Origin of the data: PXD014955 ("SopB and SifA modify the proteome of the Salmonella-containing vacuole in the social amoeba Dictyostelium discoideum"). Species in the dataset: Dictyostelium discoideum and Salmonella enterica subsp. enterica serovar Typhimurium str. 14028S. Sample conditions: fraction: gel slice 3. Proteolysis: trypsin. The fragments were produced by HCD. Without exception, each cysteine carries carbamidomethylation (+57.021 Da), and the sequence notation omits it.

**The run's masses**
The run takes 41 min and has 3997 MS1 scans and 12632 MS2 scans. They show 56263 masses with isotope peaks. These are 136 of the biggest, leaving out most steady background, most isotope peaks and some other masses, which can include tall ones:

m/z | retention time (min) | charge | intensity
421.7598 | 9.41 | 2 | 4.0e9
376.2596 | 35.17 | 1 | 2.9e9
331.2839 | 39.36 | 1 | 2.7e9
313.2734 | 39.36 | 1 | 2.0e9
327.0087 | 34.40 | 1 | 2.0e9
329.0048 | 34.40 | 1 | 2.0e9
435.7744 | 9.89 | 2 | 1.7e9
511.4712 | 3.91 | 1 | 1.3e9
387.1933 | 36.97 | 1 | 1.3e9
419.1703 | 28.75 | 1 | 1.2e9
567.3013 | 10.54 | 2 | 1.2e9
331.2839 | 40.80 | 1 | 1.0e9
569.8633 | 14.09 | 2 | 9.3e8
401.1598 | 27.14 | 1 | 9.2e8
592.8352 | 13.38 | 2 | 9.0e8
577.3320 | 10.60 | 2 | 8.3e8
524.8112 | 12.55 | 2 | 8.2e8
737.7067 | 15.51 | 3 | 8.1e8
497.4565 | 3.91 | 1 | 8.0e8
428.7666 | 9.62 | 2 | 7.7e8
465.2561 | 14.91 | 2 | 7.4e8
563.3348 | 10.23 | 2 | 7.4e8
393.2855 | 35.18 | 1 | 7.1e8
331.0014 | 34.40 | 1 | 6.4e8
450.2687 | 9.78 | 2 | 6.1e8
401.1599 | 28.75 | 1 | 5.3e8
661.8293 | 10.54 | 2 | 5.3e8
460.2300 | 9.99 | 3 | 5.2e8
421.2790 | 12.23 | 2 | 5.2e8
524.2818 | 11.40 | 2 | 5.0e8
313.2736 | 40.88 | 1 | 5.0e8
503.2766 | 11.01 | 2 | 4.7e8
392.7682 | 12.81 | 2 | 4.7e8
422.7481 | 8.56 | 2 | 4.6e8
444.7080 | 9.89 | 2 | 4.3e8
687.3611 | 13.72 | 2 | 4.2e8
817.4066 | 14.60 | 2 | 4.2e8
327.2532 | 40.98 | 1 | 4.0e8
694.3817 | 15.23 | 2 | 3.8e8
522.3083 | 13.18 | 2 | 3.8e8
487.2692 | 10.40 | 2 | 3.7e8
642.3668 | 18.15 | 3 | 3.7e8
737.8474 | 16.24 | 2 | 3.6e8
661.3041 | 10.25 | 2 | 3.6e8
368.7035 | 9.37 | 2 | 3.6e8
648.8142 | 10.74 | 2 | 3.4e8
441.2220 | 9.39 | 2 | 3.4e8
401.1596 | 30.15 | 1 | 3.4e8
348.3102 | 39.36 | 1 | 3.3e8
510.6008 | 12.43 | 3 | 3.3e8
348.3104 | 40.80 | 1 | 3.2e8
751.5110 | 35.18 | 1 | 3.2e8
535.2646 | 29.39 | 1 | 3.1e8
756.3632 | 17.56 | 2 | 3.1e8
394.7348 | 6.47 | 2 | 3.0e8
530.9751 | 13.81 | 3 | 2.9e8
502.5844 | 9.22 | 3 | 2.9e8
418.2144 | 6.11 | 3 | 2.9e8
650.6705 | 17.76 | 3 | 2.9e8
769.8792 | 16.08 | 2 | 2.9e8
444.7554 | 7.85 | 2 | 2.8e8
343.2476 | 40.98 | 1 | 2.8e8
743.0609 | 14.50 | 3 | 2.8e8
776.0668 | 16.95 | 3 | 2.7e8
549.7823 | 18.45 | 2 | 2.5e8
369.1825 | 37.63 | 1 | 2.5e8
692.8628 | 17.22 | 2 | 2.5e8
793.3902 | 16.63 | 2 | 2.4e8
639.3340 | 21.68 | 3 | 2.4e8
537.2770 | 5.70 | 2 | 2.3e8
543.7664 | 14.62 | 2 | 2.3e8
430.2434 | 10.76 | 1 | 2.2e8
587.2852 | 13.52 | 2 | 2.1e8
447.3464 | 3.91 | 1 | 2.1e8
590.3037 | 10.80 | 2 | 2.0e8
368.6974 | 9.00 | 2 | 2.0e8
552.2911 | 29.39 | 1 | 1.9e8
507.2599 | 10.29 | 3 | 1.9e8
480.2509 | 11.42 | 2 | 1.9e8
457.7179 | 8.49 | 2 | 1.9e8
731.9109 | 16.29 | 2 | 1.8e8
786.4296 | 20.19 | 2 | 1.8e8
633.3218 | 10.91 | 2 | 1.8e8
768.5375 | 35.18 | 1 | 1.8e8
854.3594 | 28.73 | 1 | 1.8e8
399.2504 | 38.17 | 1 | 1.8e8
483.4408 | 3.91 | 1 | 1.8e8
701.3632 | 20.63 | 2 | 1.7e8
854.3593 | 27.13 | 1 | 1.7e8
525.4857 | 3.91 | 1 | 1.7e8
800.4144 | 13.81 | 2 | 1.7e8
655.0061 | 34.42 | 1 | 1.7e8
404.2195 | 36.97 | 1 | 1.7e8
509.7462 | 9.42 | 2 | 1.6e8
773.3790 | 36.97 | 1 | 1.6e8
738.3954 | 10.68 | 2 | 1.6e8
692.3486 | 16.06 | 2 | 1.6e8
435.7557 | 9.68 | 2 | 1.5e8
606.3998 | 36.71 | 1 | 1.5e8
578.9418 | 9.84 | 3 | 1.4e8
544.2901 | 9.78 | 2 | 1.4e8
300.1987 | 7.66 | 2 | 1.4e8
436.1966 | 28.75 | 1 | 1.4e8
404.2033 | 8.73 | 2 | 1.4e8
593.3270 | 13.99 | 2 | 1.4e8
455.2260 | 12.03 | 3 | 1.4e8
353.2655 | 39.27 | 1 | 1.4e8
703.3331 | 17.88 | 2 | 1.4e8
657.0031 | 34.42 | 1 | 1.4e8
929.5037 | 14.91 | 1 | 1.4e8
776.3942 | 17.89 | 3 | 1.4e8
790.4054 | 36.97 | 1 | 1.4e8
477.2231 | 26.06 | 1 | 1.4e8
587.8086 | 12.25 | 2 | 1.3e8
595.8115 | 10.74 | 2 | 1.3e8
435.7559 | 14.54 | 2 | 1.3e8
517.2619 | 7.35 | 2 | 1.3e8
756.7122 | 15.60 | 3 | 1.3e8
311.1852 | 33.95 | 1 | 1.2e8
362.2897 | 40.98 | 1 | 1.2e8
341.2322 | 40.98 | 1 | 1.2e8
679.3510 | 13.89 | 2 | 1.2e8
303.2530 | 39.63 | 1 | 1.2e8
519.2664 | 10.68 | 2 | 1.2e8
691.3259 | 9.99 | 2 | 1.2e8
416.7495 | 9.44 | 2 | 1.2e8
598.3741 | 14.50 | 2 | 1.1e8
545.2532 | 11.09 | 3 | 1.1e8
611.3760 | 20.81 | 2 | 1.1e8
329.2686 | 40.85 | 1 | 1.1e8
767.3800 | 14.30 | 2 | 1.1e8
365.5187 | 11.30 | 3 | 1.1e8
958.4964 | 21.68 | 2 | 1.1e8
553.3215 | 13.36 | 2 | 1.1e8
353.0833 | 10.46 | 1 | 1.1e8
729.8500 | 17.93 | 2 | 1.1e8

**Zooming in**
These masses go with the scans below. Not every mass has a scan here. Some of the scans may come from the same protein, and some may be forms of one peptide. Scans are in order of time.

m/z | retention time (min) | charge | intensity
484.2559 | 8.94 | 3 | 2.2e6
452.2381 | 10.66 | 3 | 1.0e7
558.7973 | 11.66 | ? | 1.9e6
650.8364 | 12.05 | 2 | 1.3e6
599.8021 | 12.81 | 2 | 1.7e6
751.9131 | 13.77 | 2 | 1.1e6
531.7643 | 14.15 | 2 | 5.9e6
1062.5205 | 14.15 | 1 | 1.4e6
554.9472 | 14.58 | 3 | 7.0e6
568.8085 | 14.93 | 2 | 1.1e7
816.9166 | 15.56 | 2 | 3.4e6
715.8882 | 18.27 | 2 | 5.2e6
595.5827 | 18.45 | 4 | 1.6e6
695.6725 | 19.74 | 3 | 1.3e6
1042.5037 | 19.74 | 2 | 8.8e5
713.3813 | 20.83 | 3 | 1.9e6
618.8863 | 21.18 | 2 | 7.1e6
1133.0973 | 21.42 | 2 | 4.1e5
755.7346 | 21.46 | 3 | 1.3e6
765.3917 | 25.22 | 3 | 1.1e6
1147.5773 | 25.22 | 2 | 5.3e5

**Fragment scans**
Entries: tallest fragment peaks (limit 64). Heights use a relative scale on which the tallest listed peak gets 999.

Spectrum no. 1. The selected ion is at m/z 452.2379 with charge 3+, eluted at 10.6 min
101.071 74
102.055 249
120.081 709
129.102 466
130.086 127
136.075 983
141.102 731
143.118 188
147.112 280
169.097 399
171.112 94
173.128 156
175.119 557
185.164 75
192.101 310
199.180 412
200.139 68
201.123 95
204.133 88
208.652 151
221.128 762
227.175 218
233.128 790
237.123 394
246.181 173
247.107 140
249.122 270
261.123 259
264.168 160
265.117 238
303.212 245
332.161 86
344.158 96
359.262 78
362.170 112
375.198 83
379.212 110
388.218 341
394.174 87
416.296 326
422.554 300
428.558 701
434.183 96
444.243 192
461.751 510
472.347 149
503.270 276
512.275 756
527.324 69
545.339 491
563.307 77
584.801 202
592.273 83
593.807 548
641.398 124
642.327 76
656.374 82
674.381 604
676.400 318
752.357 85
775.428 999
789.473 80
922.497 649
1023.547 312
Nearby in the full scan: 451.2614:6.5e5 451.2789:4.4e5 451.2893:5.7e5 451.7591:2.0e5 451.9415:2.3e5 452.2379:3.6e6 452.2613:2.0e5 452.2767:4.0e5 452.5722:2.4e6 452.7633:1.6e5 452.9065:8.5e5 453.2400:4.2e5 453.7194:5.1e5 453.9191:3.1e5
Best match: APYTFTEELKR
Match confidence: 0.99
Protein: Protein pirA (pirA, Q6UK63)
Fragment ions: 102.055 is immonium E, 120.081 is immonium F, 136.075 is immonium Y, 141.102 is a2, 169.097 is b2, 175.119 is y1, 200.139 is y3-17^2, 208.652 is y3^2, 221.128 is TF-28 internal, 233.128 is PY-28 internal, 237.123 is YT-28 internal, 247.107 is YT-18 internal, 249.122 is TF internal, 261.123 is PY internal, 264.168 is y4-18^2, 265.117 is YT internal, 303.212 is y2, 332.161 is b3, 344.158 is PYT-18 internal, 362.170 is PYT internal, 379.212 is y6-18^2, 388.218 is y6^2, 416.296 is y3, 428.558 is y10^3, 461.751 is y7^2, 503.270 is y8-18^2, 512.275 is y8^2, 527.324 is y4-18, 545.339 is y4, 584.801 is y9-18^2, 593.807 is y9^2, 642.327 is y10^2, 656.374 is y5-18, 674.381 is y5, 775.428 is y6, 922.497 is y7, 1023.547 is y8

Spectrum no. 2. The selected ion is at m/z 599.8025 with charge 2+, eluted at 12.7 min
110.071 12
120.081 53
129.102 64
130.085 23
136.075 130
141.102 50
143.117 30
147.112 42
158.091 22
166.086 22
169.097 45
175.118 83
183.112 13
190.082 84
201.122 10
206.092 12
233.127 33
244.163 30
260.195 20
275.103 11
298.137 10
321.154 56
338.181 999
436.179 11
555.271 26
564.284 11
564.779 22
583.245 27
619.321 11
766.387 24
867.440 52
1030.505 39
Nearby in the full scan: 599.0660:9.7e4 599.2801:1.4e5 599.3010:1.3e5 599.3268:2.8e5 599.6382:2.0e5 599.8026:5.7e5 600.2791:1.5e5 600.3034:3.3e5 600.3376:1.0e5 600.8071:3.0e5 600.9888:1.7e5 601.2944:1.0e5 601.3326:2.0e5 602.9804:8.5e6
Compared with scan 1, this peptide measures about 156.10 Da lighter. The peaks in common include that scan's b2. Moved by the same mass: that scan's y2 to 147.112 (y1 here), y3 to 260.195 (y2 here), y6 to 619.321 (y5 here), y7 to 766.387 (y6 here), y8 to 867.440 (y7 here).
Best match: APYTFTEELK
Match confidence: 0.99
Protein: Protein pirA (pirA, Q6UK63)
Fragment ions: 120.081 is immonium F, 129.102 is y1-18, 130.085 is y1-17, 136.075 is immonium Y, 141.102 is a2, 147.112 is y1, 169.097 is b2, 260.195 is y2, 555.271 is y9-18^2, 564.284 is y9^2, 619.321 is y5, 766.387 is y6, 867.440 is y7, 1030.505 is y8

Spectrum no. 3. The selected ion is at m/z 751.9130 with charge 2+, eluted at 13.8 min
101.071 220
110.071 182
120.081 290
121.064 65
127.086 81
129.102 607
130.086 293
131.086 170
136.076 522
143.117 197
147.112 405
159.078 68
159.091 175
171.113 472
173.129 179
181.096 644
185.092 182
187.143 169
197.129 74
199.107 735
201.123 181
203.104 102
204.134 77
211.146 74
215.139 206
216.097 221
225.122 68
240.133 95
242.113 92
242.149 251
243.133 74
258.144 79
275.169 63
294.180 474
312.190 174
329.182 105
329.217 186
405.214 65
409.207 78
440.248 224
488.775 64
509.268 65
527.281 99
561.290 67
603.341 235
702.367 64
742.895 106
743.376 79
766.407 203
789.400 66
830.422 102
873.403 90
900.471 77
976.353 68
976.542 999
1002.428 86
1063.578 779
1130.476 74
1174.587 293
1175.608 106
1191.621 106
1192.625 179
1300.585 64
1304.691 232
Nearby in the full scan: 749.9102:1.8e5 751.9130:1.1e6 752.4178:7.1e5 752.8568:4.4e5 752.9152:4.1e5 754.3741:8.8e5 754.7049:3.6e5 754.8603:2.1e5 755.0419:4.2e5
Best match: PTLQSPLYSQLQK
Match confidence: 0.99
Protein: Protein pirA (pirA, Q6UK63)
Fragment ions: 101.071 is immonium Q, 129.102 is y1-18, 130.086 is y1-17, 136.076 is immonium Y, 147.112 is y1, 171.113 is a2, 181.096 is b2-18, 185.092 is SP internal, 187.143 is TL-28 internal, 197.129 is TL-18 internal, 199.107 is b2, 215.139 is TL internal, 216.097 is QS internal, 242.149 is LQ internal, 258.144 is y2-17, 275.169 is y2, 294.180 is b3-18, 312.190 is b3, 329.182 is LQS internal, 440.248 is b4, 488.775 is y8^2, 509.268 is b5-18, 527.281 is b5, 603.341 is y5, 766.407 is y6, 900.471 is b8, 976.542 is y8, 1063.578 is y9, 1191.621 is y10

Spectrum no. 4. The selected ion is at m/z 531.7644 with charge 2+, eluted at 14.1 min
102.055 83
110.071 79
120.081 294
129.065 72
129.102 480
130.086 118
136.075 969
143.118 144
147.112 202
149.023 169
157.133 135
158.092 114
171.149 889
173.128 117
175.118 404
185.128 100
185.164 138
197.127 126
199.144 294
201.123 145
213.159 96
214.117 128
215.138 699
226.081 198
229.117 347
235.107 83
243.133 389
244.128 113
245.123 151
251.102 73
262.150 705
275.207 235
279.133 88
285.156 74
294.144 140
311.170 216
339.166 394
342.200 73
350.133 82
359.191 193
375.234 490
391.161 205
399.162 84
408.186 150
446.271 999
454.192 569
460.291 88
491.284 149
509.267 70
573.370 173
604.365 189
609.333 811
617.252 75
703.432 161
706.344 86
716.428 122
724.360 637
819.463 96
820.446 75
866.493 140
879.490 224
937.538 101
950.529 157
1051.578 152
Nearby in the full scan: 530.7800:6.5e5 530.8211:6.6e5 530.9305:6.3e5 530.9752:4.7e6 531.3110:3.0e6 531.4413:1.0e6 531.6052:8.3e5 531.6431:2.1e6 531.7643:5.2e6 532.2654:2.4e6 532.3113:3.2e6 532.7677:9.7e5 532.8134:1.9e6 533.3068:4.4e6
Best match: (-17.03)-QNLDYAISR
Match confidence: 0.99
Protein: Protein pirA (pirA, Q6UK63)
Fragment ions: 136.075 is immonium Y, 157.133 is AI-28 internal, 158.092 is y1-17, 173.128 is IS-28 internal, 175.118 is y1, 185.128 is AI internal, 201.123 is IS internal, 226.081 is b2, 229.117 is LD internal, 235.107 is YA internal, 245.123 is y2-17, 262.150 is y2, 311.170 is a3, 339.166 is b3, 350.133 is DYA internal, 375.234 is y3, 446.271 is y4, 454.192 is b4, 609.333 is y5, 617.252 is b5, 706.344 is y6-18, 724.360 is y6
Likely co-fragmented peptide: VVEIVNAYVLTDKK (3+), giving 147.112 is y1, 199.144 is b2, 275.207 is y2, 491.284 is y4, 604.365 is y5, 703.432 is y6, 866.493 is y7, 937.538 is y8, 1051.578 is y9

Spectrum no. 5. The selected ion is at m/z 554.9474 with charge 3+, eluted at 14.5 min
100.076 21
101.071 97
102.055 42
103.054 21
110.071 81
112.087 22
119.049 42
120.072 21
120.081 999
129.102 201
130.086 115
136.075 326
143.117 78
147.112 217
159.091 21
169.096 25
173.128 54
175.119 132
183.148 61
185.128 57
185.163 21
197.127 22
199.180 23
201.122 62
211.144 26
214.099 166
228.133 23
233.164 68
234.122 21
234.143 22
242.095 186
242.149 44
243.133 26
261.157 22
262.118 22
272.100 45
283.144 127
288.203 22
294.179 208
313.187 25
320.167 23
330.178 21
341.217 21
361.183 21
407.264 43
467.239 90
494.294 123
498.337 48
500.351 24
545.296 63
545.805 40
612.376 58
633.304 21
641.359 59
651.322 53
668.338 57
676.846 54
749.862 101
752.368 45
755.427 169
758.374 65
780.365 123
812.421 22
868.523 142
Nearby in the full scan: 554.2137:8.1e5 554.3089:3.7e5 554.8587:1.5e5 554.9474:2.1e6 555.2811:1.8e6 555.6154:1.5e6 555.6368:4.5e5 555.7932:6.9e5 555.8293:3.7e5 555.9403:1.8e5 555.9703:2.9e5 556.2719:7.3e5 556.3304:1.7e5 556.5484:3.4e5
Best match: FYRPSEQNFSLFK
Match confidence: 0.99
Protein: Protein pirA (pirA, Q6UK63)
Fragment ions: 101.071 is immonium Q, 102.055 is immonium E, 112.087 is immonium R-17, 120.081 is immonium F, 129.102 is y1-18, 130.086 is y1-17, 136.075 is immonium Y, 147.112 is y1, 173.128 is SL-28 internal, 201.122 is SL internal, 233.164 is LF-28 internal, 234.122 is b3^2, 261.157 is LF internal, 262.118 is NF internal, 283.144 is a2, 294.179 is y2, 320.167 is YR internal, 407.264 is y3, 467.239 is b3, 494.294 is y4, 633.304 is b5-18, 641.359 is y5, 651.322 is b5, 668.338 is y11-17^2, 676.846 is y11^2, 749.862 is b12-18^2, 752.368 is a6, 758.374 is y12^2, 780.365 is b6

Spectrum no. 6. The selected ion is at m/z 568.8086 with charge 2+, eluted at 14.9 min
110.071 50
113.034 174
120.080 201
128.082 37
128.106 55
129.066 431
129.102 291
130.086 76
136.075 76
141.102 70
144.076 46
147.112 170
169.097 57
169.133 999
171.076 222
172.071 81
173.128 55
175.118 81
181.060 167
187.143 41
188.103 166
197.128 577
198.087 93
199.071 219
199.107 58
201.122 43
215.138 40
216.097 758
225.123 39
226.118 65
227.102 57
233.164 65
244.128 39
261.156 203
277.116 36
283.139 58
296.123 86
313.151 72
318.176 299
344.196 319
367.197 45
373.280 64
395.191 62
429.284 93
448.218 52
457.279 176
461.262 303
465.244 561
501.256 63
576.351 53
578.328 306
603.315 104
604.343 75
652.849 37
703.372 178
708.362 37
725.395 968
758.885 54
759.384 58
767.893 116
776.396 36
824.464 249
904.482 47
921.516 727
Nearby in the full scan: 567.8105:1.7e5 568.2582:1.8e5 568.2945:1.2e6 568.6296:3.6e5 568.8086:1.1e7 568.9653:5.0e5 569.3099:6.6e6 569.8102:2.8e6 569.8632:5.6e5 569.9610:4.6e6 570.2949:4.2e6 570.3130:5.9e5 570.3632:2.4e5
Best match: TNPVFLFGNK
Match confidence: 0.99
Protein: Protein pirA (pirA, Q6UK63)
Fragment ions: 120.080 is immonium F, 129.102 is y1-18, 130.086 is y1-17, 144.076 is GN-28 internal, 147.112 is y1, 169.133 is PV-28 internal, 172.071 is GN internal, 188.103 is a2, 197.128 is PV internal, 198.087 is b2-18, 199.071 is b2-17, 216.097 is b2, 244.128 is y2-17, 261.156 is y2, 296.123 is b3-17, 313.151 is b3, 318.176 is y3, 344.196 is PVF internal, 395.191 is b4-17, 448.218 is y4-17, 457.279 is PVFL internal, 461.262 is y8^2, 465.244 is y4, 578.328 is y5, 725.395 is y6, 824.464 is y7, 904.482 is y8-17, 921.516 is y8

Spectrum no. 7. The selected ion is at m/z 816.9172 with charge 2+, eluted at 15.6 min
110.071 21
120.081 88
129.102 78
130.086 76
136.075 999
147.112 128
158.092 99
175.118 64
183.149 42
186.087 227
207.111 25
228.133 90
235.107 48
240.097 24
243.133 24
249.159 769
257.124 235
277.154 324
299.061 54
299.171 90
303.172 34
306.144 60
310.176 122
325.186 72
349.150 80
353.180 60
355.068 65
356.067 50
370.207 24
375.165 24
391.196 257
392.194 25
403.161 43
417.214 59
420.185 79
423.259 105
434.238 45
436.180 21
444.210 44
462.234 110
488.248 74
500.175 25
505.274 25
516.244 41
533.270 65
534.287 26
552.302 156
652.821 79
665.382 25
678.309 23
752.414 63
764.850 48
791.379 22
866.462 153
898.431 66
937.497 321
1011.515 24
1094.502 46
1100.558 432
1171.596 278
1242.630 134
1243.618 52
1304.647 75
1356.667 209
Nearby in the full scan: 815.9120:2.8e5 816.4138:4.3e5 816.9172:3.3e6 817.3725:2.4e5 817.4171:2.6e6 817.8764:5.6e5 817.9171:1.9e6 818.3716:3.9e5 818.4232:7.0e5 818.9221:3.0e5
Best match: YLNAAYANSIELYK
Match confidence: 0.99
Protein: Protein pirA (pirA, Q6UK63)
Fragment ions: 129.102 is y1-18, 130.086 is y1-17, 136.075 is immonium Y, 147.112 is y1, 158.092 is NA-28 internal, 186.087 is NA internal, 207.111 is AY-28 internal, 228.133 is LN internal, 235.107 is AY internal, 243.133 is IE internal, 249.159 is a2, 257.124 is NAA internal, 277.154 is b2, 299.171 is LNA internal, 306.144 is AAY internal, 310.176 is y2, 349.150 is YAN internal, 370.207 is LNAA internal, 391.196 is b3, 420.185 is NAAY internal, 423.259 is y3, 434.238 is a4, 436.180 is YANS internal, 444.210 is NSIE internal, 462.234 is b4, 505.274 is a5, 516.244 is b5-17, 533.270 is b5, 534.287 is y4-18, 552.302 is y4, 665.382 is y5, 752.414 is y6, 866.462 is y7, 937.497 is y8, 1100.558 is y9, 1171.596 is y10, 1242.630 is y11, 1356.667 is y12

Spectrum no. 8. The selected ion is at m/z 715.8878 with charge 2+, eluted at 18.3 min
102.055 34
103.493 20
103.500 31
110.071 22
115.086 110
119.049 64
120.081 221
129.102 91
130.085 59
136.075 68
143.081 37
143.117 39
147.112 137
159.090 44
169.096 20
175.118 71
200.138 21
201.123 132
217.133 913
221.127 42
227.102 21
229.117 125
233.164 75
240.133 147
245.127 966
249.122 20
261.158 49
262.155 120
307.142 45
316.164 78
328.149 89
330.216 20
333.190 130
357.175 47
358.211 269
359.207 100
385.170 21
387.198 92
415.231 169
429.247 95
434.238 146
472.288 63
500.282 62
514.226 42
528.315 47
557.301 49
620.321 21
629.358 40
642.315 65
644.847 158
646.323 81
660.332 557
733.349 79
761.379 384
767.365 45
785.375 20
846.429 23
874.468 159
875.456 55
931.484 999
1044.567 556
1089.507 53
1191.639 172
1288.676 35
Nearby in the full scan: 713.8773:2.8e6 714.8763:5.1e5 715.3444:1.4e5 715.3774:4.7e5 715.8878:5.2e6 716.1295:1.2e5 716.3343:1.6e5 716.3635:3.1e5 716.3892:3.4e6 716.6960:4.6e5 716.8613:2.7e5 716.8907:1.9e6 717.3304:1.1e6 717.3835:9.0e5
Best match: AAPFLGITPETWK
Match confidence: 0.99
Protein: Protein pirA (pirA, Q6UK63)
Fragment ions: 102.055 is immonium E, 115.086 is a2, 120.081 is immonium F, 129.102 is y1-18, 130.085 is y1-17, 143.081 is b2, 147.112 is y1, 159.090 is immonium W, 169.096 is AP internal, 217.133 is PF-28 internal, 227.102 is PE internal, 233.164 is FL-28 internal, 240.133 is b3, 245.127 is PF internal, 261.158 is FL internal, 316.164 is y2-17, 328.149 is TPE internal, 333.190 is y2, 358.211 is PFL internal, 359.207 is a4, 387.198 is b4, 415.231 is PFLG internal, 429.247 is APFL internal, 434.238 is y3, 472.288 is a5, 500.282 is b5, 514.226 is PETW internal, 528.315 is PFLGI internal, 557.301 is b6, 642.315 is y5-18, 644.847 is y11^2, 660.332 is y5, 761.379 is y6, 874.468 is y7, 931.484 is y8, 1044.567 is y9, 1191.639 is y10, 1288.676 is y11

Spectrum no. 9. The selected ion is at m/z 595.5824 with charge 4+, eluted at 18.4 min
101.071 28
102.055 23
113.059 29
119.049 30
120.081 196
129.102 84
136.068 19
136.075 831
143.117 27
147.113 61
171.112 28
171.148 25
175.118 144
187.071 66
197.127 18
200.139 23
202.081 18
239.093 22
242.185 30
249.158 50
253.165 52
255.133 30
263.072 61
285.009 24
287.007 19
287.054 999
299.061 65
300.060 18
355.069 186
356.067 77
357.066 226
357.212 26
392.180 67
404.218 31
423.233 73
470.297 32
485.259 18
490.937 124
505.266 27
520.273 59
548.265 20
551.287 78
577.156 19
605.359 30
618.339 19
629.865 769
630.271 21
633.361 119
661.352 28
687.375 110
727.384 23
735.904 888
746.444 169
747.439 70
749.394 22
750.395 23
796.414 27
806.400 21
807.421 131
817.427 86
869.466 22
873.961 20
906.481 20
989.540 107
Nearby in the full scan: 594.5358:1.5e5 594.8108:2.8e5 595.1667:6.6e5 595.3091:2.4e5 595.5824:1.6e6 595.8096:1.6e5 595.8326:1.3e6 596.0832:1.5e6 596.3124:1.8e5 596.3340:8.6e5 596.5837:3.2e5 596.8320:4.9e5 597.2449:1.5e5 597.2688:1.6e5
Best match: LKDIYIYPDLRPEVLQTFR
Match confidence: 0.99
Protein: Protein pirA (pirA, Q6UK63)
Fragment ions: 101.071 is immonium Q, 102.055 is immonium E, 120.081 is immonium F, 136.075 is immonium Y, 175.118 is y1, 242.185 is b2, 357.212 is b3, 392.180 is DIY internal, 423.233 is y3, 470.297 is b4, 490.937 is y12^3, 505.266 is DIYI internal, 520.273 is KDIY internal, 551.287 is y4, 605.359 is a5, 629.865 is y10^2, 633.361 is b5, 687.375 is y11^2, 727.384 is y12-17^2, 735.904 is y12^2, 746.444 is b6, 817.427 is y13^2, 989.540 is y8

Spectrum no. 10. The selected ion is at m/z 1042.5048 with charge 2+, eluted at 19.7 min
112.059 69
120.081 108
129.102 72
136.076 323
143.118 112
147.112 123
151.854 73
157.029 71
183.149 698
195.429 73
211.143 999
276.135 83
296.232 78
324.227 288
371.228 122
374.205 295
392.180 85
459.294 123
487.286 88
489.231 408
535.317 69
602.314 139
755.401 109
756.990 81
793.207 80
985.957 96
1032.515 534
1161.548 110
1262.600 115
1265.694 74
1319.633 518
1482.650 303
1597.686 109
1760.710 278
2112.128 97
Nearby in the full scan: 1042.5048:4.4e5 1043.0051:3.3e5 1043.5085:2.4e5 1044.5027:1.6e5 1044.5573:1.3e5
Best match: LPIYDYGTEGGYGYFQLK
Match confidence: 0.99
Protein: Protein pirA (pirA, Q6UK63)
Fragment ions: 120.081 is immonium F, 129.102 is y1-18, 136.076 is immonium Y, 147.112 is y1, 183.149 is a2, 211.143 is b2, 276.135 is FQ internal, 296.232 is a3, 324.227 is b3, 371.228 is y3-17, 374.205 is PIY internal, 392.180 is IYD internal, 459.294 is a4, 487.286 is b4, 489.231 is PIYD internal, 535.317 is y4, 602.314 is b5, 755.401 is y6, 985.957 is y17^2, 1032.515 is y9, 1161.548 is y10, 1262.600 is y11, 1319.633 is y12, 1597.686 is y14

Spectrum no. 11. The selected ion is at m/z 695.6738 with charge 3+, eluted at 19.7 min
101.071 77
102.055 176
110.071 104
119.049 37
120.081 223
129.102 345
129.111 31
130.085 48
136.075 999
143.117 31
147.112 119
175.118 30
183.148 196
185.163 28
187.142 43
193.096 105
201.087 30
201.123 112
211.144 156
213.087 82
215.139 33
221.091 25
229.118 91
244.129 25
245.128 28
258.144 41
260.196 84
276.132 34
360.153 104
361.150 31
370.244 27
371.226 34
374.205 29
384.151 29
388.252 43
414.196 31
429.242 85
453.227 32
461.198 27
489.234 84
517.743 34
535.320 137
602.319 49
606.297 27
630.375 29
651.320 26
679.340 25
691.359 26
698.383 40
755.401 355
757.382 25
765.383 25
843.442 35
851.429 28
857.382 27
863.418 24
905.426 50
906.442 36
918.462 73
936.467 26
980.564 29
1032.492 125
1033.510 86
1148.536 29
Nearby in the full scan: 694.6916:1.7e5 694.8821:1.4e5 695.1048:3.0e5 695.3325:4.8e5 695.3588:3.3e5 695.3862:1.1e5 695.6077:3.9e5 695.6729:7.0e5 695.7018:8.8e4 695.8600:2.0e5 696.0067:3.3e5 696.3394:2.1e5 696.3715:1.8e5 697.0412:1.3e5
Best match: LPIYDYGTEGGYGYFQLK isolated at M+1
Match confidence: 0.99
Protein: Protein pirA (pirA, Q6UK63)
Fragment ions: 101.071 is immonium Q, 102.055 is immonium E, 120.081 is immonium F, 129.102 is y1-18, 130.085 is y1-17, 136.075 is immonium Y, 147.112 is y1, 183.148 is a2, 193.096 is YG-28 internal, 211.144 is b2, 221.091 is YG internal, 260.196 is y2, 276.132 is FQ internal, 370.244 is y3-18, 371.226 is y3-17, 374.205 is PIY internal, 384.151 is YGY internal, 388.252 is y3, 489.234 is PIYD internal, 535.320 is y4, 602.319 is b5, 651.320 is y12-18^2, 698.383 is y5, 755.401 is y6, 765.383 is b6, 905.426 is b8-18, 918.462 is y7, 1032.492 is y9, 1148.536 is b11-18

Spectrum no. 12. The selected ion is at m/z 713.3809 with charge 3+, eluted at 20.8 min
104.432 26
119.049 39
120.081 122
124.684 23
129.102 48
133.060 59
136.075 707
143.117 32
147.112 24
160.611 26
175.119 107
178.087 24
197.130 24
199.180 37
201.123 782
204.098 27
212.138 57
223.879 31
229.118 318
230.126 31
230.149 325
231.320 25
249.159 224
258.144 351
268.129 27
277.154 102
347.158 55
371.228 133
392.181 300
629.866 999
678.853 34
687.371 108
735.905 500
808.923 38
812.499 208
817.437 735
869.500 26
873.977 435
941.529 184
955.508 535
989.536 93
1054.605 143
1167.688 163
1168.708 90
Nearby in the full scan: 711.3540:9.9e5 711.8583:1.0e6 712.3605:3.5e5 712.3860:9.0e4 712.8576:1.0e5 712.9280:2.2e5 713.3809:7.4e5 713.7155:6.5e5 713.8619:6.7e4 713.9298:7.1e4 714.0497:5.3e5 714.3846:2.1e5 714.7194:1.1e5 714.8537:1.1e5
Compared with scan 9, this peptide measures about 241.18 Da lighter. The peaks in common include that scan's y1, y8, y10^2, y11^2, y12^2 and y13^2. Moved by the same mass: that scan's b4 to 229.118 (b2 here), b5 to 392.181 (b3 here).
Best match: DIYIYPDLRPEVLQTFR
Match confidence: 0.99
Protein: Protein pirA (pirA, Q6UK63)
Fragment ions: 120.081 is immonium F, 136.075 is immonium Y, 175.119 is y1, 201.123 is a2, 229.118 is b2, 249.159 is IY-28 internal, 277.154 is IY internal, 392.181 is b3, 629.866 is y10^2, 687.371 is y11^2, 735.905 is y12^2, 808.923 is y13-17^2, 817.437 is y13^2, 873.977 is y14^2, 955.508 is y15^2, 989.536 is y8

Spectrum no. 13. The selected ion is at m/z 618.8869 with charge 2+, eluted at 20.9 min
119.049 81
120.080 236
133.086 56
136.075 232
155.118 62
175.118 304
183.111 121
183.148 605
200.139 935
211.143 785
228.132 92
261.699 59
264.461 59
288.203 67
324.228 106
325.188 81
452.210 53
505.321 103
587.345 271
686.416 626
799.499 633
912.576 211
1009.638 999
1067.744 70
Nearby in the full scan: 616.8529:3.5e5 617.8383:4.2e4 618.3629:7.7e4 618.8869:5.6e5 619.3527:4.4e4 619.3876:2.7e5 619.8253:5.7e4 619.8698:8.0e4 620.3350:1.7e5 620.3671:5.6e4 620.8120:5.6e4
Best match: NLPLIVAEVLR
Match confidence: 0.99
Protein: Protein pirA (pirA, Q6UK63)
Fragment ions: 175.118 is y1, 183.148 is LP-28 internal, 200.139 is a2, 211.143 is LP internal, 228.132 is b2, 288.203 is y2, 324.228 is LPL internal, 325.188 is b3, 505.321 is y9^2, 587.345 is y5, 686.416 is y6, 799.499 is y7, 912.576 is y8, 1009.638 is y9

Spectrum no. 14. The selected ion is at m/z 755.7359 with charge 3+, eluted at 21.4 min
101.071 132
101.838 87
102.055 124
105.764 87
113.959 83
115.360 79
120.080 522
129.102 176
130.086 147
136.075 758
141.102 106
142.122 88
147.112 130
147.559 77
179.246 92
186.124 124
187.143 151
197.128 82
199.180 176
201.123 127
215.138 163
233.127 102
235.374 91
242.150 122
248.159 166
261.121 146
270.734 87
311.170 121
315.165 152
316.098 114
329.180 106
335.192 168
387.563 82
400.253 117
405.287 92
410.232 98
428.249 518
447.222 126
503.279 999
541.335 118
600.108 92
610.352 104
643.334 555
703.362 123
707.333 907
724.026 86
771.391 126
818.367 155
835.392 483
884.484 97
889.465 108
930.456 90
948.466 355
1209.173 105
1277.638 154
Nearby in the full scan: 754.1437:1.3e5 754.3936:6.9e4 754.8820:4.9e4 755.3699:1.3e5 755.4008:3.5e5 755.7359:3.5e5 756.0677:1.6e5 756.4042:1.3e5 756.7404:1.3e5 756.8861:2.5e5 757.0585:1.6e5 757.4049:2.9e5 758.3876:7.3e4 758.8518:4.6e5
Best match: ITNVLSPYVSELLQGM(+15.99)PASTK isolated at M+1
Match confidence: 0.99
Protein: Protein pirA (pirA, Q6UK63)
Fragment ions: 101.071 is immonium Q, 102.055 is immonium E, 129.102 is y1-18, 130.086 is y1-17, 136.075 is immonium Y, 147.112 is y1, 187.143 is a2, 197.128 is b2-18, 201.123 is LS internal, 215.138 is b2, 233.127 is PY-28 internal, 242.150 is LQ internal, 248.159 is y2, 261.121 is PY internal, 311.170 is b3-18, 315.165 is TNV internal, 329.180 is b3, 335.192 is y3, 400.253 is a4, 410.232 is b4-18, 428.249 is b4, 447.222 is SPYV internal, 503.279 is y5, 541.335 is b5, 610.352 is b6-18, 643.334 is y7-64, 707.333 is y7, 771.391 is y8-64, 818.367 is y8-17, 835.392 is y8, 884.484 is y9-64, 930.456 is y9-18, 948.466 is y9, 1277.638 is y12

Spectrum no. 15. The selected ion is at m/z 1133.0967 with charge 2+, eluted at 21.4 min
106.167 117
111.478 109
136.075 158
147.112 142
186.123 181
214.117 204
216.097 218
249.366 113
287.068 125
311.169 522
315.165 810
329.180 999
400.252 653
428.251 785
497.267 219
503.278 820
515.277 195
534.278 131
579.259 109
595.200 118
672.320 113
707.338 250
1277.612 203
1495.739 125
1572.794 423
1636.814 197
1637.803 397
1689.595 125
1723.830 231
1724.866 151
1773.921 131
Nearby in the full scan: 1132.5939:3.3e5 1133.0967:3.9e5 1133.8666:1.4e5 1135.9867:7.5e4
Best match: ITNVLSPYVSELLQGM(+15.99)PASTK isolated at M+1
Match confidence: 0.90
Protein: Protein pirA (pirA, Q6UK63)
Fragment ions: 136.075 is immonium Y, 147.112 is y1, 186.123 is NV-28 internal, 214.117 is NV internal, 216.097 is TN internal, 311.169 is b3-18, 315.165 is TNV internal, 329.180 is b3, 400.252 is a4, 428.251 is b4, 503.278 is y5, 707.338 is y7, 1636.814 is y15, 1637.803 is y15 M+1, 1723.830 is y16

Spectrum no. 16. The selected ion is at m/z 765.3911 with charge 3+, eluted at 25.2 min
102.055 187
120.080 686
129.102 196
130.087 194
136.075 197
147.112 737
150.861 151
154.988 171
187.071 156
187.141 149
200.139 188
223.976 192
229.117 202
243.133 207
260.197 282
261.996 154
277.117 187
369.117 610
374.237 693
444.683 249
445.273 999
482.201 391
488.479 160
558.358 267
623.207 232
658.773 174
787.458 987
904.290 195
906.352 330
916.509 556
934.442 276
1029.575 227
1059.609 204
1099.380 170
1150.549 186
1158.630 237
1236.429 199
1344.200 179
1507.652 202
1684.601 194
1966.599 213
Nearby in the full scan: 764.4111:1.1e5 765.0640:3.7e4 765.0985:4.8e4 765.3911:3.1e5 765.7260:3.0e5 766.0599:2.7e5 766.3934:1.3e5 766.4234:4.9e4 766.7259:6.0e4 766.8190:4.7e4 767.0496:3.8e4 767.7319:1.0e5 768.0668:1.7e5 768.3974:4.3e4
Best match: FEACDLTSIVELETQIANIK
Match confidence: 0.99
Protein: Protein pirA (pirA, Q6UK63)
Fragment ions: 102.055 is immonium E, 120.080 is immonium F, 129.102 is y1-18, 130.087 is y1-17, 147.112 is y1, 229.117 is DL internal, 243.133 is EL internal, 260.197 is y2, 277.117 is b2, 374.237 is y3, 445.273 is y4, 558.358 is y5, 623.207 is b5, 787.458 is y7, 906.352 is b8-18, 916.509 is y8, 1029.575 is y9, 1158.630 is y10

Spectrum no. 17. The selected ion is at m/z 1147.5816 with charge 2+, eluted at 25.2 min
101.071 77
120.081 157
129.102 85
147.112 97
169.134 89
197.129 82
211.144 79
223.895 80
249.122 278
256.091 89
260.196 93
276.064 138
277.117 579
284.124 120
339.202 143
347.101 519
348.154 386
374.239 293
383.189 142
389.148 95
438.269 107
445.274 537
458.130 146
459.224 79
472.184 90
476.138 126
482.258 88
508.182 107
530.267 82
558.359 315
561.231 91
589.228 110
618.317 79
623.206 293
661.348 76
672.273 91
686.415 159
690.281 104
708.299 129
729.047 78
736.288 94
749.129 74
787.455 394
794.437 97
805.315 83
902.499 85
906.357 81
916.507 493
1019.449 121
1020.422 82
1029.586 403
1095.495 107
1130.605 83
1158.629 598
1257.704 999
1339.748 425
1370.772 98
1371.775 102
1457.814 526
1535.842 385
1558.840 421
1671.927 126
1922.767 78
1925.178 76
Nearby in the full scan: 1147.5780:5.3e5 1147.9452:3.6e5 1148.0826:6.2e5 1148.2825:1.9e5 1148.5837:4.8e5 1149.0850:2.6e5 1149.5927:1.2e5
The same neutral mass as scan 16, at another charge and at about the same time. Shared peaks include that scan's y2, y3, y4, y5, y7, y8, y9 and y10.
Best match: FEACDLTSIVELETQIANIK
Match confidence: 0.99
Protein: Protein pirA (pirA, Q6UK63)
Fragment ions: 101.071 is immonium Q, 120.081 is immonium F, 129.102 is y1-18, 147.112 is y1, 249.122 is a2, 260.196 is y2, 276.064 is CD internal, 277.117 is b2, 347.101 is ACD internal, 348.154 is b3, 374.239 is y3, 389.148 is CDL internal, 445.274 is y4, 476.138 is EACD internal, 508.182 is b4, 558.359 is y5, 623.206 is b5, 686.415 is y6, 708.299 is a6, 736.288 is b6, 787.455 is y7, 906.357 is b8-18, 916.507 is y8, 1019.449 is b9-18, 1029.586 is y9, 1158.629 is y10, 1257.704 is y11, 1370.772 is y12, 1371.775 is y12 M+1, 1457.814 is y13, 1558.840 is y14, 1671.927 is y15

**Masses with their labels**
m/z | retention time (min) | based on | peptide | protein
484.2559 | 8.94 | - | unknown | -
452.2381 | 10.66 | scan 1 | APYTFTEELKR | pirA
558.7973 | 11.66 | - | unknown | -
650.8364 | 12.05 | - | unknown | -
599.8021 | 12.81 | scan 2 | APYTFTEELK | pirA
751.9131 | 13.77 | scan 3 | PTLQSPLYSQLQK | pirA
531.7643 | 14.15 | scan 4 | (-17.03)-QNLDYAISR | pirA
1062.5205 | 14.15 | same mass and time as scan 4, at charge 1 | (-17.03)-QNLDYAISR | pirA
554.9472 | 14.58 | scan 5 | FYRPSEQNFSLFK | pirA
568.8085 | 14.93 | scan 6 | TNPVFLFGNK | pirA
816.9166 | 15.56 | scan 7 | YLNAAYANSIELYK | pirA
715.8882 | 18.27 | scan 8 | AAPFLGITPETWK | pirA
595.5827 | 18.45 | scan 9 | LKDIYIYPDLRPEVLQTFR | pirA
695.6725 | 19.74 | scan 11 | LPIYDYGTEGGYGYFQLK isolated at M+1 | pirA
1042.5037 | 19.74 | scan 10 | LPIYDYGTEGGYGYFQLK | pirA
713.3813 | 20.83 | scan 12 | DIYIYPDLRPEVLQTFR | pirA
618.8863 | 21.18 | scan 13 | NLPLIVAEVLR | pirA
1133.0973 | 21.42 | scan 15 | ITNVLSPYVSELLQGM(+15.99)PASTK isolated at M+1 | pirA
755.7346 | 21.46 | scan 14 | ITNVLSPYVSELLQGM(+15.99)PASTK isolated at M+1 | pirA
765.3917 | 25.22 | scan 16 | FEACDLTSIVELETQIANIK | pirA
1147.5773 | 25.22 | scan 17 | FEACDLTSIVELETQIANIK | pirA

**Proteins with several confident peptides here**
- Scans 1, 2, 3, 4, 5, 6, 7, 8, 9, 10, 11, 12, 13, 14, 15, 16 and 17: 14 peptides of Protein pirA (pirA, Q6UK63). These scans cover residues 770-798, 861-871, 877-900, 919-929, 935-992, 1019-1031, 1040-1052 and 1083-1095 of its 1336 residues.